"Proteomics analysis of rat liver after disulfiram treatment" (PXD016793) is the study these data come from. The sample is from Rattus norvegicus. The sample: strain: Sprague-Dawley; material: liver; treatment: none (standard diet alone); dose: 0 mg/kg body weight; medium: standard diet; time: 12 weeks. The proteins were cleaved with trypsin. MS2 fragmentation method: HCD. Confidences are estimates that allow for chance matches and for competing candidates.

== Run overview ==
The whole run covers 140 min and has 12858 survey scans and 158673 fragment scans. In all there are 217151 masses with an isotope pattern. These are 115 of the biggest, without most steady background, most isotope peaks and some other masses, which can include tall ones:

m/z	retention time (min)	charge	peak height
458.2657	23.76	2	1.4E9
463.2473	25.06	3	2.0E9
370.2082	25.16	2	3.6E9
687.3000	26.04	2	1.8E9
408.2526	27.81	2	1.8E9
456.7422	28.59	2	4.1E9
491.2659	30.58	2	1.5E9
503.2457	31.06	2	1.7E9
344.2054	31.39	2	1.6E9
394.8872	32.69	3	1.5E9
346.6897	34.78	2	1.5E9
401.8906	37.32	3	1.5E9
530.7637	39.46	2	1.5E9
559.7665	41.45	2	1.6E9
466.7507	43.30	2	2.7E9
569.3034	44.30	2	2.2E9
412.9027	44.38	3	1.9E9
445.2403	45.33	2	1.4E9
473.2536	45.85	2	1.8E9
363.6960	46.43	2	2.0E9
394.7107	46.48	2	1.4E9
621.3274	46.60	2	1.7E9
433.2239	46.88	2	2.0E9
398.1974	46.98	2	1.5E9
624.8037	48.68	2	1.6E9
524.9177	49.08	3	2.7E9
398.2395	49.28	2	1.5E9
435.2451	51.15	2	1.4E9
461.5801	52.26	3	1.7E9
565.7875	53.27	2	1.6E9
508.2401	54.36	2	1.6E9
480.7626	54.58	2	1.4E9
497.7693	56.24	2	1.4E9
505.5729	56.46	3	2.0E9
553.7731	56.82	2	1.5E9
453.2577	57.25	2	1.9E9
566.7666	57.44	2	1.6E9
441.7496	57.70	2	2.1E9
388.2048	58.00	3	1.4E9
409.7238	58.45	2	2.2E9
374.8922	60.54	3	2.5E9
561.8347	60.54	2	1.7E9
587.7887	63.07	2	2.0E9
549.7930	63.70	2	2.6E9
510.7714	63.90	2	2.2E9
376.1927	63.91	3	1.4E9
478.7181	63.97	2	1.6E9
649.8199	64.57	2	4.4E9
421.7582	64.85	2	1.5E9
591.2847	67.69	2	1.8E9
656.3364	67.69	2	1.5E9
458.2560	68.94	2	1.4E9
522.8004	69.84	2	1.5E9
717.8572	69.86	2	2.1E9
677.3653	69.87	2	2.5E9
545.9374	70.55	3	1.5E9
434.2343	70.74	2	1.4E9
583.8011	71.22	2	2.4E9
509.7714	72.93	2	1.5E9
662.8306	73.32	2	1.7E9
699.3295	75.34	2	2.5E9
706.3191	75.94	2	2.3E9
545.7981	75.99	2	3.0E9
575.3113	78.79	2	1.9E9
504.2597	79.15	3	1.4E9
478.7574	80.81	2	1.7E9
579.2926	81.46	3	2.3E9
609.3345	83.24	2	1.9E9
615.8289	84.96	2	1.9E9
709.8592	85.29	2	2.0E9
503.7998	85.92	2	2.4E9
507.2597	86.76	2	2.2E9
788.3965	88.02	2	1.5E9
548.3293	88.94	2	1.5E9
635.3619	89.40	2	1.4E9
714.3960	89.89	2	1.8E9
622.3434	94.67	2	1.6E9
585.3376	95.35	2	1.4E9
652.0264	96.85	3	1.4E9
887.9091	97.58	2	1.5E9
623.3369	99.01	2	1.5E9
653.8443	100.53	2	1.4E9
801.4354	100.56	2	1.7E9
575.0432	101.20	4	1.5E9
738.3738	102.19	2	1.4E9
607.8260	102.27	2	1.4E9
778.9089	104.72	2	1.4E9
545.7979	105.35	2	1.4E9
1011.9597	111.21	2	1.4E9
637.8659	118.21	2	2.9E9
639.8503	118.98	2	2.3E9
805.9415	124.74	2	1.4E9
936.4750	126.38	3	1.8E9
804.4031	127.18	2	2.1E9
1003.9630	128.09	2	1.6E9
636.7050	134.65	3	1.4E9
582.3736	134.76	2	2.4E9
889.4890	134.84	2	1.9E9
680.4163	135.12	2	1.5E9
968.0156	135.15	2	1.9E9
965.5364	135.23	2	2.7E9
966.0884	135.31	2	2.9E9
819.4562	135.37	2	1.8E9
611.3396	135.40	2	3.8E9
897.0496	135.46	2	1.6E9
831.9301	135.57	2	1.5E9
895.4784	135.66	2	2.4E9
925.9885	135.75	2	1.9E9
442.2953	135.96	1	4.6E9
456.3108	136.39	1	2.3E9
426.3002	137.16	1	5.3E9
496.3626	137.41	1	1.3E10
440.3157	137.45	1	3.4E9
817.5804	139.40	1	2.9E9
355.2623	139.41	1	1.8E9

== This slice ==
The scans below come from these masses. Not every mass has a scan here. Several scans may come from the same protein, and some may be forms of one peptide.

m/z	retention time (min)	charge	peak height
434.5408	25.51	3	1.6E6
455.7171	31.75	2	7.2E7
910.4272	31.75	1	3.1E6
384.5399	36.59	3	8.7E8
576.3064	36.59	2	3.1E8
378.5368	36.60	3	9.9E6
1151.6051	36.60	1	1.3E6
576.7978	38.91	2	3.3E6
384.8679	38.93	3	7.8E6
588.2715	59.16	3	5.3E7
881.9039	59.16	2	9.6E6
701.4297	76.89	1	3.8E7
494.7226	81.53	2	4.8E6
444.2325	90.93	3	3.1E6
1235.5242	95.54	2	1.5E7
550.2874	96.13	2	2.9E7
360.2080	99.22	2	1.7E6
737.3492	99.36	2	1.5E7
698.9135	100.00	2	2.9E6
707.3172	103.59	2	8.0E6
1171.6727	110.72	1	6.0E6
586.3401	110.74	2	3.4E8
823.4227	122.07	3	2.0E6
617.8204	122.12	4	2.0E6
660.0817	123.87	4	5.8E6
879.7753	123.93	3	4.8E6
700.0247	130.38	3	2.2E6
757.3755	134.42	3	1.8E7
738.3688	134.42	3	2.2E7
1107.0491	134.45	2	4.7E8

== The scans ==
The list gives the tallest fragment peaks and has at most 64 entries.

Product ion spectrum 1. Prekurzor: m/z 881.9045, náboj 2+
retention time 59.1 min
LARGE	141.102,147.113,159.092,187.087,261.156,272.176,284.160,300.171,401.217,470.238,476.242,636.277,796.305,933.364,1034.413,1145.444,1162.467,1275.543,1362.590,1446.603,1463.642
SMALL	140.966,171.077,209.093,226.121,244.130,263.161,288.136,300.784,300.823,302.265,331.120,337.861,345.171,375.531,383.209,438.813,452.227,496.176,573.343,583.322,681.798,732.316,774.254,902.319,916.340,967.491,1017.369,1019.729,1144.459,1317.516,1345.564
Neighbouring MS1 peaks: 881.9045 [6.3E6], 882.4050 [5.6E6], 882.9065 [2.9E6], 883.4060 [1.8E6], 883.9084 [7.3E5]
Interpreted peaks: y1 at 147.113 | Imm-W at 159.092 | y2-NH3 at 244.130 | y2 at 261.156 | a2 at 272.176 | internal WT at 288.136 | b2 at 300.171 | b3-H2O at 383.209 | b3 at 401.217 | b4-H2O at 470.238 | y4 at 476.242 | b5-H2O at 583.322 | y5 at 636.277 | y11 2+ at 681.798 | y12 2+ at 732.316 | y6 at 796.305 | y7-NH3 at 916.340 | y7 at 933.364 | b8 at 967.491 | y8 at 1034.413 | y9-H2O at 1144.459 | y9-NH3 at 1145.444 | y9 at 1162.467 | y10 at 1275.543 | y11-NH3 at 1345.564 | y11 at 1362.590 | y12-NH3 at 1446.603 | y12 at 1463.642
Call: LWTSLQTHC[Carbamidomethyl]C[Carbamidomethyl]SQNK
ID confidence: confident, 99%

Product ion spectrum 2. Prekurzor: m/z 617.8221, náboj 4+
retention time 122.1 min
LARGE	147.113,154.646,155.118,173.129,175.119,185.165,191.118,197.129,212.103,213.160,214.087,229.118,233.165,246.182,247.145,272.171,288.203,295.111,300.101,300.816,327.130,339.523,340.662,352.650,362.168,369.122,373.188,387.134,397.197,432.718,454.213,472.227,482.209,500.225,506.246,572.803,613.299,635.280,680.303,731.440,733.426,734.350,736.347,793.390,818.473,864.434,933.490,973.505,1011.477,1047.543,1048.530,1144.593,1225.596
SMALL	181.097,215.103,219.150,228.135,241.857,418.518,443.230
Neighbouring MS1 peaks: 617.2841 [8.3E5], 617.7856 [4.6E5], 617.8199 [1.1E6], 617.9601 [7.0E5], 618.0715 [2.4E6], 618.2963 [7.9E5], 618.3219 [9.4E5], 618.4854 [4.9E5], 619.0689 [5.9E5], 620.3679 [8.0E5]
Interpreted peaks: y1 at 147.113 | y2 at 246.182 | internal PND at 327.130 | b6 2+ at 340.662 | internal FVD at 362.168 | internal PFQ at 373.188 | b7 2+ at 397.197 | b8 2+ at 432.718 | b9 2+ at 506.246 | y10 2+ at 572.803 | b11 2+ at 613.299 | b6 at 680.303 | y6 at 731.440 | b7 at 793.390 | y7 at 818.473 | b8 at 864.434 | y8 at 933.490 | y9 at 1047.543 | y10 at 1144.593 | b11 at 1225.596
Call: VRDHGDLAFVDVPNDSPFQIVK
ID confidence: confident, 99%

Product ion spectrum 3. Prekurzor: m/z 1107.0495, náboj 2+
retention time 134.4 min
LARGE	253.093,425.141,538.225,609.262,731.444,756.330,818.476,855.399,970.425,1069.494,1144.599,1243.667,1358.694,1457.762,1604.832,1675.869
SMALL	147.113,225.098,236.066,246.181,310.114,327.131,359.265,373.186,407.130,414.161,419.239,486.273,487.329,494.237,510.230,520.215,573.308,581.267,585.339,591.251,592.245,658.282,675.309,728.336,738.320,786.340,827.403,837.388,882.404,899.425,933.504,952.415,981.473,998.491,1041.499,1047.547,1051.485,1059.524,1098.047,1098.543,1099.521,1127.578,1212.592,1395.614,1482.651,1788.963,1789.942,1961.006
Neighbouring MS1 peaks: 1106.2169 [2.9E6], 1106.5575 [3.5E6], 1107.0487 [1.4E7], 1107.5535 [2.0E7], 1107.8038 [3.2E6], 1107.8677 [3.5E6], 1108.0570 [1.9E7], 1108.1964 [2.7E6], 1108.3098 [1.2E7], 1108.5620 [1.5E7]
Relative to scan 2, the neutral mass is about 255.17 Da lighter. Recurring here: that scan's y1, y2, y6, y7, y8, y9 and y10. Shifted by that mass: that scan's b7 to 538.225 (b5 here), b8 to 609.262 (b6 here), b11 to 970.425 (b9 here).
Interpreted peaks: y1 at 147.113 | a2 at 225.098 | y2 at 246.181 | b2 at 253.093 | b3 at 310.114 | internal PND at 327.131 | y3 at 359.265 | internal PFQ at 373.186 | b4-H2O at 407.130 | internal PNDS at 414.161 | b4 at 425.141 | internal PFQI at 486.273 | a5 at 510.230 | b5-H2O at 520.215 | b5 at 538.225 | a6 at 581.267 | internal PFQIV at 585.339 | b6-H2O at 591.251 | b6 at 609.262 | internal PNDSPF at 658.282 | a7 at 728.336 | y6 at 731.444 | b7-H2O at 738.320 | b7 at 756.330 | y7 at 818.476 | a8 at 827.403 | b8-H2O at 837.388 | b8 at 855.399 | y8 at 933.504 | b9-H2O at 952.415 | b9 at 970.425 | a10 at 1041.499 | y9 at 1047.547 | b10-H2O at 1051.485 | b10 at 1069.494 | precursor-H2O 2+ at 1098.047 | precursor-NH3 2+ at 1098.543 | y10-NH3 at 1127.578 | y10 at 1144.599 | y11 at 1243.667 | y12 at 1358.694 | b13 at 1395.614 | y13 at 1457.762 | b14 at 1482.651 | y14 at 1604.832 | y15 at 1675.869 | y16 at 1788.963 | y18 at 1961.006
Call: DHGDLAFVDVPNDSPFQIVK
ID confidence: confident, 99%

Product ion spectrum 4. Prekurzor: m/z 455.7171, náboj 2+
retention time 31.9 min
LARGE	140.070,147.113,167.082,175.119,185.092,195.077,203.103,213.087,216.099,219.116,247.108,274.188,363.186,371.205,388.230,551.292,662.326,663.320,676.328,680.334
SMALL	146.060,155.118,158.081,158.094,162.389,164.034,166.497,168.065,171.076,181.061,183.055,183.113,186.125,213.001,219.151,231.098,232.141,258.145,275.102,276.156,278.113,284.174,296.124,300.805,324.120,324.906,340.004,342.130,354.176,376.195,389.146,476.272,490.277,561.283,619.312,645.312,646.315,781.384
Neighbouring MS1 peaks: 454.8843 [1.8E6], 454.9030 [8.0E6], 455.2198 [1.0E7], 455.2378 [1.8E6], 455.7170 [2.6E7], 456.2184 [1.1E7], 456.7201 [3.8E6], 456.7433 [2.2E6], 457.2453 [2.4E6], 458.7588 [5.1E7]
Interpreted peaks: y1-NH3 at 158.094 | y1 at 175.119 | a2 at 203.103 | b2-H2O at 213.087 | b2 at 231.098 | y2 at 274.188 | internal YN at 278.113 | b3-H2O at 342.130 | y3-NH3 at 371.205 | y3 at 388.230 | y4 at 551.292 | y5-H2O at 662.326 | y5-NH3 at 663.320 | y5 at 680.334 | y6 at 781.384
Call: ETEYNVR
ID confidence: confident, 99%

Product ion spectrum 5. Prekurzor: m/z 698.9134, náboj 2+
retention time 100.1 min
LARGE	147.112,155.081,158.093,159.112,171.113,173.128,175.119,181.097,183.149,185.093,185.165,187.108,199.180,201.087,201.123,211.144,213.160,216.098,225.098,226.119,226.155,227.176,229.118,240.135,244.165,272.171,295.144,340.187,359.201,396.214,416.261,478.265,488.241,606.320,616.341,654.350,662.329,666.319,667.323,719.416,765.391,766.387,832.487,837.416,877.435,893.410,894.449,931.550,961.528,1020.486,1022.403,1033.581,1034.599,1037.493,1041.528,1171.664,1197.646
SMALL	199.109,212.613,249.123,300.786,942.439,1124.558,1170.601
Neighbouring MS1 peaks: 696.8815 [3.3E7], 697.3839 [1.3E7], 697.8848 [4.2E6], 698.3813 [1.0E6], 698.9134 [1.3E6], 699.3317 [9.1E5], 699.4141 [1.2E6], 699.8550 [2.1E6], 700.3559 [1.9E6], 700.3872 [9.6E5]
Interpreted peaks: y1 at 147.112 | internal GAP at 226.119 | b2 at 226.155 | internal PIE at 340.187 | y4 at 478.265 | y6 at 606.320 | y7 at 719.416 | y8 at 832.487 | y9 at 961.528 | y11 at 1171.664
Call: PKPIEIIGAPFSK
ID confidence: confident, 99%

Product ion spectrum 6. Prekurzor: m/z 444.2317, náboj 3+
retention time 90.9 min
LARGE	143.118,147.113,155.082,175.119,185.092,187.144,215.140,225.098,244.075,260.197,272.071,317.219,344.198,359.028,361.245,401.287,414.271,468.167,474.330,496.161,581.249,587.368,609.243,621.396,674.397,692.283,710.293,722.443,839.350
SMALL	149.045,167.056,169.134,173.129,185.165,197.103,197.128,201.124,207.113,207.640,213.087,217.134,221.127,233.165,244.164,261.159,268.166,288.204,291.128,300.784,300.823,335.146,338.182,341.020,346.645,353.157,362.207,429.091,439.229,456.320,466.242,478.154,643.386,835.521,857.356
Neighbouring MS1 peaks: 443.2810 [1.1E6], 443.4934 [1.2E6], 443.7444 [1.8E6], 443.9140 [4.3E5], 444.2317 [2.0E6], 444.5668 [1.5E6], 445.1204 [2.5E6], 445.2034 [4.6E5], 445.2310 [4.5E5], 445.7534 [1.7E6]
Interpreted peaks: y1 at 147.113 | internal IT-CO at 187.144 | internal SH-CO at 197.103 | internal IT-H2O at 197.128 | internal IT at 215.140 | internal SH at 225.098 | internal FL-CO at 233.165 | a2 at 244.075 | y2 at 260.197 | internal FL at 261.159 | b2 at 272.071 | internal SHI at 338.182 | internal ITF-H2O at 344.198 | b6-H2O 2+ at 346.645 | y3 at 361.245 | internal ITF at 362.207 | internal SHIT at 439.229 | y4-H2O at 456.320 | a4 at 468.167 | y4 at 474.330 | b4-H2O at 478.154 | b4 at 496.161 | a5 at 581.249 | b5 at 609.243 | y5 at 621.396 | b6-H2O at 692.283 | b6 at 710.293 | y6 at 722.443 | y7 at 835.521 | b7-H2O at 839.350 | b7 at 857.356
Call: [Glu->pyro-Glu]-EC[Carbamidomethyl]SHITFLTIK
ID confidence: likely, 70%

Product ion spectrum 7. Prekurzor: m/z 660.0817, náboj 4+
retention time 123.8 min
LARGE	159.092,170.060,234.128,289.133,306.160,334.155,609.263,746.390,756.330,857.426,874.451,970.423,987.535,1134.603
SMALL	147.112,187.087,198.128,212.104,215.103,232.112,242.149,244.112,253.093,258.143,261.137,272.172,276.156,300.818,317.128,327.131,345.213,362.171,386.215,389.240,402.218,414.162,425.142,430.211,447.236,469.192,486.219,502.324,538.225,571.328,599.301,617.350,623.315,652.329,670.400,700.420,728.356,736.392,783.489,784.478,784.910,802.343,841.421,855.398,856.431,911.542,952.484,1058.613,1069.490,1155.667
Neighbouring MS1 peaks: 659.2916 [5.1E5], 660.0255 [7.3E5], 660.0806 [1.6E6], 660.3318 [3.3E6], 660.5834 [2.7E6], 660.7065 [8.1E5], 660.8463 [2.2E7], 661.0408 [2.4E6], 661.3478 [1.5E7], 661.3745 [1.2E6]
Compared with scan 3, this peptide measures about 424.21 Da heavier. Shared peaks include scan 3's b2, b4, b5, b6, b7, b8, b9 and b10. Moved by the same mass: scan 3's y1 to 571.328 (y4 here), y2 to 670.400 (y5 here), y3 to 783.489 (y6 here), y6 to 1155.667 (y9 here).
Interpreted peaks: b2 at 253.093 | y2 at 272.172 | y3 at 386.215 | b4 at 425.142 | b5 at 538.225 | y4 at 571.328 | b6 at 609.263 | y5 at 670.400 | y12 2+ at 736.392 | b7 at 756.330 | y6 at 783.489 | y13 2+ at 784.910 | b8 at 855.398 | y7 at 911.542 | b9 at 970.423 | y8 at 1058.613 | b10 at 1069.490 | y9 at 1155.667
Call: DHGDLAFVDVPNDSPFQIVK[Carbamidomethyl]NPR
ID confidence: probable, 90%

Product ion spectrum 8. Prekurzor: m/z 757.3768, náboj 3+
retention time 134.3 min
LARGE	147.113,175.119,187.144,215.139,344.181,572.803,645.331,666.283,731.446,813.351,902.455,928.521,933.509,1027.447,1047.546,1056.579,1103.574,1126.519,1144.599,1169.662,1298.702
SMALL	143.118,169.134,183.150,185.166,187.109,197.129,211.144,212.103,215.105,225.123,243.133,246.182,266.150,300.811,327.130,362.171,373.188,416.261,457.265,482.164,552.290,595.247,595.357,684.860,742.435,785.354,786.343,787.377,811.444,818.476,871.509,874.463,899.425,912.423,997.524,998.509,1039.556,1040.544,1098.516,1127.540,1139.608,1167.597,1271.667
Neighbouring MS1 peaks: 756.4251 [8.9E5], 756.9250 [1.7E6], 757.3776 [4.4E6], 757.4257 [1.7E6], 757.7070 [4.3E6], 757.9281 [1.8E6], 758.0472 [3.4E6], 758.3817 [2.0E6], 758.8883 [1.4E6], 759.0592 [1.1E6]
Against scan 3, this peptide measures about 57.02 Da heavier. The peaks in common include scan 3's y1, y2, y6, y7, y8, y9 and y10. Moved by the same mass: that scan's b4 to 482.164, b5 to 595.247, b6 to 666.283, b7 to 813.351, b8 to 912.423.
Interpreted peaks: y1 at 147.113 | y2 at 246.182 | internal PND at 327.130 | internal FVD at 362.171 | internal PFQ at 373.188 | b4 at 482.164 | y10 2+ at 572.803 | b5 at 595.247 | b6 at 666.283 | y6 at 731.446 | a7 at 785.354 | b7 at 813.351 | y7 at 818.476 | b8 at 912.423 | y8 at 933.509 | b9 at 1027.447 | y9 at 1047.546 | a10 at 1098.516 | b10 at 1126.519 | y10 at 1144.599
Call: DH[Carbamidomethyl]GDLAFVDVPNDSPFQIVK
ID confidence: possible, 60%
Also possible: [Carbamidomethyl]-DHGDLAFVDVPNDSPFQIVK (unlikely, 5%)
Positional isomers that this scan does not fully resolve.

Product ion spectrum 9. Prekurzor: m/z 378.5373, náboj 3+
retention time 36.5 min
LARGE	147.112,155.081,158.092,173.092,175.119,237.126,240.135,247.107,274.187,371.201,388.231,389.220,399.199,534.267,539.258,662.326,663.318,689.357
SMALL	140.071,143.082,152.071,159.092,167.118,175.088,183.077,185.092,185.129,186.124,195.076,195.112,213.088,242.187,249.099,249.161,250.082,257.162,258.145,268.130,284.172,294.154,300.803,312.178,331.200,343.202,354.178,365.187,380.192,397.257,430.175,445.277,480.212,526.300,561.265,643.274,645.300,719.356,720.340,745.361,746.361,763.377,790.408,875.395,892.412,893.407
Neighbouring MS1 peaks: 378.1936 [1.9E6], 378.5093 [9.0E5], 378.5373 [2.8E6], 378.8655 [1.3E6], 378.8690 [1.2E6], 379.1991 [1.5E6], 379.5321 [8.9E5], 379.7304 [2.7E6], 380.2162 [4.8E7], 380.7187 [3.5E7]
Against scan 4, this peptide measures about 223.17 Da heavier. Recurring here: that scan's y1, y2 and y3.
Interpreted peaks: y1-NH3 at 158.092 | y1 at 175.119 | b2 at 242.187 | y2-NH3 at 257.162 | y2 at 274.187 | y3-NH3 at 371.201 | y3 at 388.231 | y4-NH3 at 534.267 | y5-NH3 at 645.300 | y5 at 662.326 | y6-H2O at 745.361 | y6 at 763.377 | y7-NH3 at 875.395 | y7 at 892.412
Call: LKETE[Dehydrated]YNVR
ID confidence: likely, 70%
Also possible: LKET[Dehydrated]EYNVR (unlikely, 20%)
Positional isomers that this scan does not fully resolve.

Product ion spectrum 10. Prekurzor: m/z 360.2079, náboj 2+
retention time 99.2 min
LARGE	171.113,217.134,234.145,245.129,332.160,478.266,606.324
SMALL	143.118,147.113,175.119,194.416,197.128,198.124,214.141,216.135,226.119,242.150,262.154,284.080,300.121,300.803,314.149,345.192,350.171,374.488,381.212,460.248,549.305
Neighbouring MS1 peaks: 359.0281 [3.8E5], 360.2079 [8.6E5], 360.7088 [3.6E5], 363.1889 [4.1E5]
Compared with scan 5, this peptide measures about 677.41 Da lighter. The peaks in common include scan 5's y1, y4 and y6.
Interpreted peaks: a2 at 143.118 | y1 at 147.113 | b2 at 171.113 | y2-H2O at 216.135 | internal PF-CO at 217.134 | internal GAP at 226.119 | y2 at 234.145 | b3 at 242.150 | internal PF at 245.129 | internal PFS-H2O at 314.149 | internal PFS at 332.160 | y3 at 381.212 | y4 at 478.266 | y5 at 549.305 | y6 at 606.324
Call: IGAPFSK
ID confidence: confident, 99%

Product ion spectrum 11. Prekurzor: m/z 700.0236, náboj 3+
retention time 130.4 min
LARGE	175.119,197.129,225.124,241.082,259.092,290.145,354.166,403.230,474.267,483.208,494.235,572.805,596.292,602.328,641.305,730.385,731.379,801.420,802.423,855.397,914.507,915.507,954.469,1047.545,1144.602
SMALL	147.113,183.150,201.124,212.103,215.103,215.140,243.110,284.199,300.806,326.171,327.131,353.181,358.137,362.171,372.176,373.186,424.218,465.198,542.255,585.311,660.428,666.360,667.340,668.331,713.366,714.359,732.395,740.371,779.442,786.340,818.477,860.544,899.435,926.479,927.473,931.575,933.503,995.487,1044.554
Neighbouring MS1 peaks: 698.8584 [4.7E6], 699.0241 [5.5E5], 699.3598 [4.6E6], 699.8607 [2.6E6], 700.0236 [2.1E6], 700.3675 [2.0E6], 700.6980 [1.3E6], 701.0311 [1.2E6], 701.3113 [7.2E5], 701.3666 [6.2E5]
Against scan 3, the neutral mass is about 115.04 Da lighter. Recurring here: scan 3's y1, y7, y8, y9 and y10. Moved by the same mass: scan 3's b6 to 494.235 (b5 here), b7 to 641.305 (b6 here), b8 to 740.371 (b7 here), b9 to 855.397 (b8 here), b10 to 954.469 (b9 here).
Interpreted peaks: y1 at 147.113 | b4 2+ at 212.103 | internal PND at 327.131 | internal FVD at 362.171 | internal PFQ at 373.186 | b5 at 494.235 | y10 2+ at 572.805 | b6 at 641.305 | b7 at 740.371 | y7 at 818.477 | b8 at 855.397 | a9 at 926.479 | y8 at 933.503 | b9 at 954.469 | y9 at 1047.545 | y10 at 1144.602
Call: HGDLAFVDVPNDSPFQIVK
ID confidence: confident, 99%

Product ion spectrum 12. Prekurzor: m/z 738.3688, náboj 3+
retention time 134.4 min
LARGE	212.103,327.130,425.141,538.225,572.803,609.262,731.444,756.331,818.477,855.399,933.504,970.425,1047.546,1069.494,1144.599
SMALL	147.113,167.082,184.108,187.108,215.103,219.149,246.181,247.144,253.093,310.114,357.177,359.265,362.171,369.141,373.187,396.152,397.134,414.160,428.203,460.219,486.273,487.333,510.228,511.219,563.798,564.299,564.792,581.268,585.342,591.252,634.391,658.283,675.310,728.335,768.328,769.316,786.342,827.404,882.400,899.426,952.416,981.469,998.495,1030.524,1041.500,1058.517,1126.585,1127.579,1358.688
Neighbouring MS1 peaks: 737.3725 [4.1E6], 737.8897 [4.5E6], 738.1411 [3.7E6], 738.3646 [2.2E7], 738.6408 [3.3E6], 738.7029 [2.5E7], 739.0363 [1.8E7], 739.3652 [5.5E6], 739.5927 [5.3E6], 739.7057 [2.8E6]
Same neutral mass as scan 3, in a different charge state and at about the same time. The peaks in common include that scan's y2, y3, y6, y7, y8, y9, y10 and y12.
Interpreted peaks: y1 at 147.113 | internal PN-CO at 184.108 | internal VD-CO at 187.108 | internal PN at 212.103 | internal VD at 215.103 | internal FV-CO at 219.149 | y2 at 246.181 | internal FV at 247.144 | b2 at 253.093 | b3 at 310.114 | internal PND at 327.130 | internal GDLA at 357.177 | y3 at 359.265 | internal FVD at 362.171 | internal PFQ at 373.187 | internal PNDS at 414.160 | b4 at 425.141 | b8 2+ at 428.203 | internal SPFQ at 460.219 | internal PFQI at 486.273 | a5 at 510.228 | b5 at 538.225 | y10-H2O 2+ at 563.798 | y10 2+ at 572.803 | a6 at 581.268 | internal PFQIV at 585.342 | b6-H2O at 591.252 | b6 at 609.262 | y5 at 634.391 | internal PNDSPF at 658.283 | a7 at 728.335 | y6 at 731.444 | b7 at 756.331 | y7 at 818.477 | a8 at 827.404 | b8 at 855.399 | y8 at 933.504 | b9-H2O at 952.416 | b9 at 970.425 | y9-NH3 at 1030.524 | a10 at 1041.500 | y9 at 1047.546 | b10 at 1069.494 | y10-H2O at 1126.585 | y10-NH3 at 1127.579 | y10 at 1144.599 | y12 at 1358.688
Call: DHGDLAFVDVPNDSPFQIVK
ID confidence: confident, 99%

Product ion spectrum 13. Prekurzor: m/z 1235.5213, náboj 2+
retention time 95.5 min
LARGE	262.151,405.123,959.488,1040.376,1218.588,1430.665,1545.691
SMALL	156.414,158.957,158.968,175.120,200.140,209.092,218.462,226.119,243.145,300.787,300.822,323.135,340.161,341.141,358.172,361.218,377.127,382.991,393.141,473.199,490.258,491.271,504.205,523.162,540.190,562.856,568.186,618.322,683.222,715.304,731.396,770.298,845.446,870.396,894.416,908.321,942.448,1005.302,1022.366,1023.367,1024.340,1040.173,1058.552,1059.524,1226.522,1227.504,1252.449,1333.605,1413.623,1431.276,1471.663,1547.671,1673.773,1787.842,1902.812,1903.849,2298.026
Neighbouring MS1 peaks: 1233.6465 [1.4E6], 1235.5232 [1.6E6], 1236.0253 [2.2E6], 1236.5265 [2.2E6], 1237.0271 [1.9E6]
Interpreted peaks: y1 at 175.120 | internal NK at 243.145 | y2 at 262.151 | internal DNK at 358.172 | y3 at 361.218 | a3 at 377.127 | internal YDN at 393.141 | b3 at 405.123 | internal DNKD at 473.199 | y4 at 490.258 | a4 at 540.190 | b4 at 568.186 | y5 at 618.322 | b5 at 683.222 | y6 at 731.396 | y7 at 845.446 | y15 2+ at 894.416 | b7-NH3 at 908.321 | y8-NH3 at 942.448 | y8 at 959.488 | b8-H2O at 1022.366 | b8-NH3 at 1023.367 | b8 at 1040.376 | y9 at 1058.552 | y10 at 1218.588 | precursor-H2O 2+ at 1226.522 | b10 at 1252.449 | y11 at 1333.605 | y12-NH3 at 1413.623 | y12 at 1430.665 | y13 at 1545.691 | y14 at 1673.773 | y15 at 1787.842
Call: C[Carbamidomethyl]N[Ammonia-loss]FYDNKDPDC[Carbamidomethyl]VNNLQEVSR
ID confidence: likely, 75%

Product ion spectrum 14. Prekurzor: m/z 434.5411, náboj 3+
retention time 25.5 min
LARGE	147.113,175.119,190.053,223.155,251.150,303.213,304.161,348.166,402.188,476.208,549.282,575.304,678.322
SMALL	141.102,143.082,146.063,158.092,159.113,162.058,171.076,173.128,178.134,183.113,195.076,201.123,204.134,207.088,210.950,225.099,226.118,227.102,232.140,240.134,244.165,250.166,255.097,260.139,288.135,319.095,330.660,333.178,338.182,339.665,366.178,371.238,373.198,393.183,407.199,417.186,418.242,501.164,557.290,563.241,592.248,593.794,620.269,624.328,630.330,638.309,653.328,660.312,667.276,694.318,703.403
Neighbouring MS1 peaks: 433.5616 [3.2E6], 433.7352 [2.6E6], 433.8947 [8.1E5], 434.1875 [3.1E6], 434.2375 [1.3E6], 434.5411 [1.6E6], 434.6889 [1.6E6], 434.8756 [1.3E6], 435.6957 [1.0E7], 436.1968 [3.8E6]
Interpreted peaks: y1-NH3 at 158.092 | a2 at 173.128 | y1 at 175.119 | b2-H2O at 183.113 | b2 at 201.123 | y2 at 304.161 | b3 at 338.182 | y4 at 476.208 | y5 at 563.241 | y6 at 620.269
Call: ISHLSGSGSGDER
ID confidence: confident, 99%

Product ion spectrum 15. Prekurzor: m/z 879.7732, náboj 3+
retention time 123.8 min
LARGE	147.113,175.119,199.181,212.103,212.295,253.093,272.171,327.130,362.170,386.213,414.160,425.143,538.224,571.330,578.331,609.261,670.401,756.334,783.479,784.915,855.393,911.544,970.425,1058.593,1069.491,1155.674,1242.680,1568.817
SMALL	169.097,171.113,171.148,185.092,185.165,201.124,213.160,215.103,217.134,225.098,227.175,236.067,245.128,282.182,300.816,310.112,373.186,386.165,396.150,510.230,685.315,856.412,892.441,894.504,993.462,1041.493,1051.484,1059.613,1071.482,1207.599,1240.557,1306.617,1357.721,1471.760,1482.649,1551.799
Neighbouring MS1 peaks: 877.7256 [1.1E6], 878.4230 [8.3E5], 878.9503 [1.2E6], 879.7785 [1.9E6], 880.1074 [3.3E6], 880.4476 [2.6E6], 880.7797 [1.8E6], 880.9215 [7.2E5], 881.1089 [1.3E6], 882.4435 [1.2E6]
Same neutral mass as scan 7, at another charge and at about the same time. Shared peaks include scan 7's y2, y3, y4, y5, y6, y7, y9 and y13 2+.
Interpreted peaks: y1 at 175.119 | internal SP at 185.092 | internal IV-CO at 185.165 | internal PN at 212.103 | internal IV at 213.160 | internal VD at 215.103 | internal PF-CO at 217.134 | a2 at 225.098 | internal PF at 245.128 | b2 at 253.093 | y2 at 272.171 | b3 at 310.112 | internal PND at 327.130 | internal FVD at 362.170 | internal PFQ at 373.186 | y3 at 386.213 | internal PNDS at 414.160 | b4 at 425.143 | a5 at 510.230 | b5 at 538.224 | y4 at 571.330 | y9 2+ at 578.331 | b6 at 609.261 | y5 at 670.401 | b7 at 756.334 | y6 at 783.479 | y13 2+ at 784.915 | b8 at 855.393 | y7-NH3 at 894.504 | y7 at 911.544 | b9 at 970.425 | a10 at 1041.493 | b10-H2O at 1051.484 | b10 at 1069.491 | y9 at 1155.674 | y10 at 1242.680 | y11 at 1357.721 | y12 at 1471.760 | b14 at 1482.649 | y13-NH3 at 1551.799 | y13 at 1568.817
Call: DHGDLAFVDVPNDSPFQIVK[Carbamidomethyl]NPR
ID confidence: probable, 90%

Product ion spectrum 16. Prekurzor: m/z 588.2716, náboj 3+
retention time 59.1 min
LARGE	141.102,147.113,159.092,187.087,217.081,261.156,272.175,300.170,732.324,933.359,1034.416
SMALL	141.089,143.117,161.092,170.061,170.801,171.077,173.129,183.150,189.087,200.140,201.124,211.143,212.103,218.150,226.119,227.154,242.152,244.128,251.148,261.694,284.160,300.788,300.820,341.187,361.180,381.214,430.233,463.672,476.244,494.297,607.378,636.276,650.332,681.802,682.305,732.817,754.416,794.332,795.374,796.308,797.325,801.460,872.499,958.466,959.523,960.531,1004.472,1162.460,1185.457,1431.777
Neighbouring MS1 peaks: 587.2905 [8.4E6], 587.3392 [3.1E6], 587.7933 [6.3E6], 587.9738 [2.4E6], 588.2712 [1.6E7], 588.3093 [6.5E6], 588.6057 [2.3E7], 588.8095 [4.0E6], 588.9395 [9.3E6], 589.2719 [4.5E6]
The same neutral mass as scan 1, in a different charge state and at about the same time. The peaks in common include scan 1's y4, y5, y6, y7, y8, y9, y11 2+ and y12 2+.
Interpreted peaks: y1 at 147.113 | Imm-W at 159.092 | y2-NH3 at 244.128 | y2 at 261.156 | a2 at 272.175 | b2 at 300.170 | internal TSLQ at 430.233 | y4 at 476.244 | y5 at 636.276 | y11 2+ at 681.802 | y11 2+ M+1 at 682.305 | y12 2+ at 732.324 | y6 at 796.308 | y7 at 933.359 | y8 at 1034.416 | y9 at 1162.460
Call: LWTSLQTHC[Carbamidomethyl]C[Carbamidomethyl]SQNK
ID confidence: confident, 99%

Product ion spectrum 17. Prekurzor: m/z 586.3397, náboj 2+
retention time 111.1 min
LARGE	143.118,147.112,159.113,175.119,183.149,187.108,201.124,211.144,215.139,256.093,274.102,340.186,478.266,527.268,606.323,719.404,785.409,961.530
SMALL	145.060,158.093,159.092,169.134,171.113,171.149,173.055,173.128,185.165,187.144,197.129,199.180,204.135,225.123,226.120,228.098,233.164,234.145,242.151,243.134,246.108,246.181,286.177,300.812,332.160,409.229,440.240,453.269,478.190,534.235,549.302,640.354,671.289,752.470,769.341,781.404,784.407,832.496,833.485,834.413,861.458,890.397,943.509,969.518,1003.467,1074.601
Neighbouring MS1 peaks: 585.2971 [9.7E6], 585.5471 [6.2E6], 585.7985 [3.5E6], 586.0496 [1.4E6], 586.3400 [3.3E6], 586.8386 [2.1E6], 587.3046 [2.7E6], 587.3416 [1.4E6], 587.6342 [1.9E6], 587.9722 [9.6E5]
Against scan 5, this peptide measures about 225.15 Da lighter. The peaks in common include scan 5's y1, y4, y6, y7, y8 and y9.
Interpreted peaks: internal IG-CO at 143.118 | y1 at 147.112 | internal IG at 171.113 | a2 at 183.149 | b2 at 211.144 | internal IE-CO at 215.139 | internal IE-H2O at 225.123 | y2 at 234.145 | internal IGA at 242.151 | internal IE at 243.134 | internal PFS at 332.160 | b3 at 340.186 | b4 at 453.269 | y4 at 478.266 | y5 at 549.302 | y6 at 606.323 | y7 at 719.404 | y8 at 832.496 | y9 at 961.530
Call: PIEIIGAPFSK
ID confidence: confident, 99%

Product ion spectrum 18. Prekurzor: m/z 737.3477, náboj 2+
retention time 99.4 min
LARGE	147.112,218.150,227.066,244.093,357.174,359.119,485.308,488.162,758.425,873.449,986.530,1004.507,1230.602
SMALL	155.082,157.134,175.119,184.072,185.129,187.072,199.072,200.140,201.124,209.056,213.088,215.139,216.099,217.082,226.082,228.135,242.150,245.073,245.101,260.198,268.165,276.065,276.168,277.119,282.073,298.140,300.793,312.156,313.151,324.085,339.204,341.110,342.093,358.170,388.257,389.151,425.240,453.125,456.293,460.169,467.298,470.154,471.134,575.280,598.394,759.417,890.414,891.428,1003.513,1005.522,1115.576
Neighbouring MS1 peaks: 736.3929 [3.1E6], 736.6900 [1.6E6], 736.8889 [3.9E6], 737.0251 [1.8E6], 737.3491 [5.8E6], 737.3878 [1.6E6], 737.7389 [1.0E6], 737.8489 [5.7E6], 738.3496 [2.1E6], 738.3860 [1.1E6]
Interpreted peaks: y1 at 147.112 | internal PG at 155.082 | internal LA-CO at 157.134 | internal LA at 185.129 | y2-H2O at 200.140 | y2-NH3 at 201.124 | a2 at 216.099 | y2 at 218.150 | b2-H2O at 226.082 | b2-NH3 at 227.066 | internal GLA at 242.150 | b2 at 244.093 | internal LPG at 268.165 | internal DC[Carbamidomethyl] at 276.065 | internal PGLA at 339.204 | b3-H2O at 341.110 | b3-NH3 at 342.093 | b3 at 359.119 | y4 at 388.257 | internal IDC[Carbamidomethyl] at 389.151 | a4 at 460.169 | b4-H2O at 470.154 | b4-NH3 at 471.134 | y5 at 485.308 | b4 at 488.162 | y6 at 598.394 | y7 at 758.425 | y8 at 873.449 | y9 at 986.530 | y10 at 1115.576 | y11 at 1230.602
Call: DQDEIDC[Carbamidomethyl]LPGLAK
ID confidence: confident, 99%

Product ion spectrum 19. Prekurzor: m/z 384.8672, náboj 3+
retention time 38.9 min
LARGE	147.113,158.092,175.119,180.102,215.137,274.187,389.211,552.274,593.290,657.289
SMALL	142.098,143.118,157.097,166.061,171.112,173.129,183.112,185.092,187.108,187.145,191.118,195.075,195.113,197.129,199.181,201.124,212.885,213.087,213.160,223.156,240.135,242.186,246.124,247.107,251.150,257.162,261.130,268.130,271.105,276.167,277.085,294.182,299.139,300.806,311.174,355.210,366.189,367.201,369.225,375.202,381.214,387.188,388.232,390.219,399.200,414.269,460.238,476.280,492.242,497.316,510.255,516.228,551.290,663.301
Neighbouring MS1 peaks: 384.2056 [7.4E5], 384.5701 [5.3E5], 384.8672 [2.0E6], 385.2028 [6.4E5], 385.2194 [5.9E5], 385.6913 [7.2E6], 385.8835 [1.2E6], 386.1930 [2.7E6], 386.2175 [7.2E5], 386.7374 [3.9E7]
Interpreted peaks: y1-NH3 at 158.092 | y1 at 175.119 | y3 2+ at 195.113 | b2 at 242.186 | y2-NH3 at 257.162 | y4-NH3 2+ at 268.130 | y2 at 274.187 | y3 at 389.211 | y4 at 552.274 | y5-H2O at 663.301
Call: LKETEYN[Deamidated]VR
ID confidence: confident, 98%

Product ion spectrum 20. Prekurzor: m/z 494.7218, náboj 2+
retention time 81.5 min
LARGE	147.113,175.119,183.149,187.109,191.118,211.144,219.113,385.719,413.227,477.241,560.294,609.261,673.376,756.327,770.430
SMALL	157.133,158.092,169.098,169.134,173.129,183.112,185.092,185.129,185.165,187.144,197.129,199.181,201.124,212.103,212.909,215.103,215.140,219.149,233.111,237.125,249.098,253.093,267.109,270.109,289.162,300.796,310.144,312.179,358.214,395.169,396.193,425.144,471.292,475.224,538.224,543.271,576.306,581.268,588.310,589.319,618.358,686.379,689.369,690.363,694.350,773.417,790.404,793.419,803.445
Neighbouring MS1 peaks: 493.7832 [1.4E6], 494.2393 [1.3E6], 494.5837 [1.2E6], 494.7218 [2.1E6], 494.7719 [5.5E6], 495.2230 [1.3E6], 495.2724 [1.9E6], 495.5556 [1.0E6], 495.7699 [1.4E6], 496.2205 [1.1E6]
Against scan 3, this peptide measures about 1224.66 Da lighter. The peaks in common include scan 3's b2, b4, b5, b6 and b7. Moved by the same mass: that scan's y13 to 233.111 (y2 here).
Interpreted peaks: y2-H2O at 215.103 | y2 at 233.111 | b2 at 253.093 | b4 at 425.144 | b5 at 538.224 | a6 at 581.268 | b6 at 609.261 | b7 at 756.327
Call: DHGDLAFVD
ID confidence: likely, 75%

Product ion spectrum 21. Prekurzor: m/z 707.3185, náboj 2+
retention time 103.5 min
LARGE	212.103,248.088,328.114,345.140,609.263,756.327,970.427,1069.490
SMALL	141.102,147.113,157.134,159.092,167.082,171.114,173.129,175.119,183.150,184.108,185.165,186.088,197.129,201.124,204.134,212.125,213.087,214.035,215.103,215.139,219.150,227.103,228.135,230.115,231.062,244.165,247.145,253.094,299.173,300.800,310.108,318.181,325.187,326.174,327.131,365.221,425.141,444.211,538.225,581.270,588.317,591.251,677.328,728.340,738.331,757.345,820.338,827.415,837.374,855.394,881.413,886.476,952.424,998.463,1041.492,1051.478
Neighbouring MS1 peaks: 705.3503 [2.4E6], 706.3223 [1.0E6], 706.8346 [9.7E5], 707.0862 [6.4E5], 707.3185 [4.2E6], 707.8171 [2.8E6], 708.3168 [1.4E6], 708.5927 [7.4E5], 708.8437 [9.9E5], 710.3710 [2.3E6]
Compared with scan 3, the neutral mass is about 799.46 Da lighter. The peaks in common include that scan's b3, b4, b5, b6, b7, b8, b9 and b10. Moved by the same mass: that scan's y9 to 248.088 (y2 here), y10 to 345.140 (y3 here), y11 to 444.211 (y4 here).
Interpreted peaks: internal PN-CO at 184.108 | internal VP at 197.129 | internal PN at 212.103 | internal VD at 215.103 | internal FV-CO at 219.150 | y2-NH3 at 231.062 | internal FV at 247.145 | y2 at 248.088 | b2 at 253.094 | b3 at 310.108 | internal AFV at 318.181 | y3-H2O at 327.131 | y3-NH3 at 328.114 | y3 at 345.140 | b4 at 425.141 | y4 at 444.211 | b5 at 538.225 | a6 at 581.270 | b6-H2O at 591.251 | b6 at 609.263 | a7 at 728.340 | b7-H2O at 738.331 | b7 at 756.327 | b8 at 855.394 | b9-H2O at 952.424 | b9 at 970.427 | a10 at 1041.492 | b10-H2O at 1051.478 | b10 at 1069.490
Call: DHGDLAFVDVPND
ID confidence: confident, 99%

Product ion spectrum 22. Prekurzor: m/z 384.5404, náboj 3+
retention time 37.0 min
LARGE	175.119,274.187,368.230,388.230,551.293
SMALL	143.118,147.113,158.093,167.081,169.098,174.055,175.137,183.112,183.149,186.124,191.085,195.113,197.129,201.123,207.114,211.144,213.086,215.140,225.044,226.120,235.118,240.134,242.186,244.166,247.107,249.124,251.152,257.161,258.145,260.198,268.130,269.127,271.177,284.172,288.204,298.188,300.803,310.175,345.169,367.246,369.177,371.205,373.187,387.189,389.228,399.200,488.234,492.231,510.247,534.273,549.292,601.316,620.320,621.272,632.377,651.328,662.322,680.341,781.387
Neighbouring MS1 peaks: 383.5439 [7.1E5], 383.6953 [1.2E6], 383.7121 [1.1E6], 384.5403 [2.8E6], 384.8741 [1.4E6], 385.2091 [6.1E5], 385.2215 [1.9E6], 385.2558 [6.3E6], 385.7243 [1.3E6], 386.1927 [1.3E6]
Against scan 19, the neutral mass is about 0.98 Da lighter. Shared peaks include that scan's b2, y1 and y2. Moved by the same mass: scan 19's y3 to 388.230, y4 to 551.293.
Interpreted peaks: y1-NH3 at 158.093 | y1 at 175.119 | internal KE-H2O at 240.134 | b2 at 242.186 | y2-NH3 at 257.161 | internal KE at 258.145 | y2 at 274.187 | y3-NH3 at 371.205 | y3 at 388.230 | internal KETE at 488.234 | y4-NH3 at 534.273 | y4 at 551.293 | b5 at 601.316 | y5-H2O at 662.322 | y5 at 680.341 | y6 at 781.387
Call: LKETEYNVR
ID confidence: confident, 99%

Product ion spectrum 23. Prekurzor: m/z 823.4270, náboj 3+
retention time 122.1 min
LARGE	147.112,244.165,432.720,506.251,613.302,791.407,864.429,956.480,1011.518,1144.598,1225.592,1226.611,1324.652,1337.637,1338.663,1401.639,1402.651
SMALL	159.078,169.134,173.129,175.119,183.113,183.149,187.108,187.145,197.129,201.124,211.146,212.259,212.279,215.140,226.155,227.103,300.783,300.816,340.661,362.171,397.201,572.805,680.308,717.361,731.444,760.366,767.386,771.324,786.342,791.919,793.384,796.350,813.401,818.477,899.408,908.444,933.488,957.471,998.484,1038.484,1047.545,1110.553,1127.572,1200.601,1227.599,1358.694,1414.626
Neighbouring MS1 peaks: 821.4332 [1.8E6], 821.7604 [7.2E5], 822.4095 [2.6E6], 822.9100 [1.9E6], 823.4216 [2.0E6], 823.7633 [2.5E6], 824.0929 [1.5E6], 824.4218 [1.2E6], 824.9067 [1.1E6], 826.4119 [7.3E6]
The same neutral mass as scan 2, at another charge and at about the same time. Recurring here: that scan's b11, b11 2+, y1, y6, y7, y9, y10 and y10 2+.
Interpreted peaks: y1 at 147.112 | internal VP-CO at 169.134 | internal VP at 197.129 | y4 2+ at 244.165 | b6 2+ at 340.661 | internal FVD at 362.171 | b7 2+ at 397.201 | b8 2+ at 432.720 | b9 2+ at 506.251 | y10 2+ at 572.805 | b11 2+ at 613.302 | b6 at 680.308 | y6 at 731.444 | b7 at 793.384 | y7 at 818.477 | b8 at 864.429 | y9 at 1047.545 | b10 at 1110.553 | y10-NH3 at 1127.572 | y10 at 1144.598 | b11 at 1225.592 | b12 at 1324.652 | y12 at 1358.694
Call: VRDHGDLAFVDVPNDSPFQIVK
ID confidence: confident, 99%

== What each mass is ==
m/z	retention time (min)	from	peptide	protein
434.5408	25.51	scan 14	ISHLSGSGSGDER	Rbm15
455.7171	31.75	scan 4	ETEYNVR	Arg1
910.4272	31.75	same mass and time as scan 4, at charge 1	ETEYNVR	Arg1
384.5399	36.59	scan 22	LKETEYNVR	Arg1
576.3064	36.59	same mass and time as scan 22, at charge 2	LKETEYNVR	Arg1
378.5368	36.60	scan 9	LKETE[Dehydrated]YNVR (site uncertain)	Arg1
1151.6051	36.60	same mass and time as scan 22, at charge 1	LKETEYNVR	Arg1
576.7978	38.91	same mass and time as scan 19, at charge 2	LKETEYN[Deamidated]VR	Arg1
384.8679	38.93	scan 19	LKETEYN[Deamidated]VR	Arg1
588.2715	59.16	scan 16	LWTSLQTHC[Carbamidomethyl]C[Carbamidomethyl]SQNK	Ctsa
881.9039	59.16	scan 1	LWTSLQTHC[Carbamidomethyl]C[Carbamidomethyl]SQNK	Ctsa
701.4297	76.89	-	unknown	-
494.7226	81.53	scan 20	DHGDLAFVD (uncertain)	Arg1, if the peptide is right
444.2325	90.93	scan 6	[Glu->pyro-Glu]-EC[Carbamidomethyl]SHITFLTIK (uncertain)	Ctsa, if the peptide is right
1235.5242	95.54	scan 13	C[Carbamidomethyl]N[Ammonia-loss]FYDNKDPDC[Carbamidomethyl]VNNLQEVSR (uncertain)	Ctsa, if the peptide is right
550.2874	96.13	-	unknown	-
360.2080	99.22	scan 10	IGAPFSK	Arg1
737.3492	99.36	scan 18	DQDEIDC[Carbamidomethyl]LPGLAK	Ctsa
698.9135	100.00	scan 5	PKPIEIIGAPFSK	Arg1
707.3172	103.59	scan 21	DHGDLAFVDVPND	Arg1
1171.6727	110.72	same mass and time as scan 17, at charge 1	PIEIIGAPFSK	Arg1
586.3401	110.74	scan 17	PIEIIGAPFSK	Arg1
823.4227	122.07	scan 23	VRDHGDLAFVDVPNDSPFQIVK	Arg1
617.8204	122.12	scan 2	VRDHGDLAFVDVPNDSPFQIVK	Arg1
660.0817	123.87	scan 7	DHGDLAFVDVPNDSPFQIVK[Carbamidomethyl]NPR	Arg1
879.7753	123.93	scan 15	DHGDLAFVDVPNDSPFQIVK[Carbamidomethyl]NPR	Arg1
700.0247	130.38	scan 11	HGDLAFVDVPNDSPFQIVK	Arg1
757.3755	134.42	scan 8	DH[Carbamidomethyl]GDLAFVDVPNDSPFQIVK (uncertain)	Arg1, if the peptide is right
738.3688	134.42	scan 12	DHGDLAFVDVPNDSPFQIVK	Arg1
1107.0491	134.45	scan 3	DHGDLAFVDVPNDSPFQIVK	Arg1

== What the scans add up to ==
- Scans 1, 16 and 18: 2 peptides of Carboxypeptidase (Ctsa, A6JXC2). These scans cover residues 44-56 and 245-258 of its 493 residues. Scans 6 and 13 may belong here too.
- Scans 2, 3, 4, 5, 7, 9, 10, 11, 12, 15, 17, 19, 21, 22 and 23: 10 peptides of Arginase-1 (Arg1, P07824). These scans cover residues 5-17 and 40-71 of its 323 residues. Scans 8 and 20 may belong here too.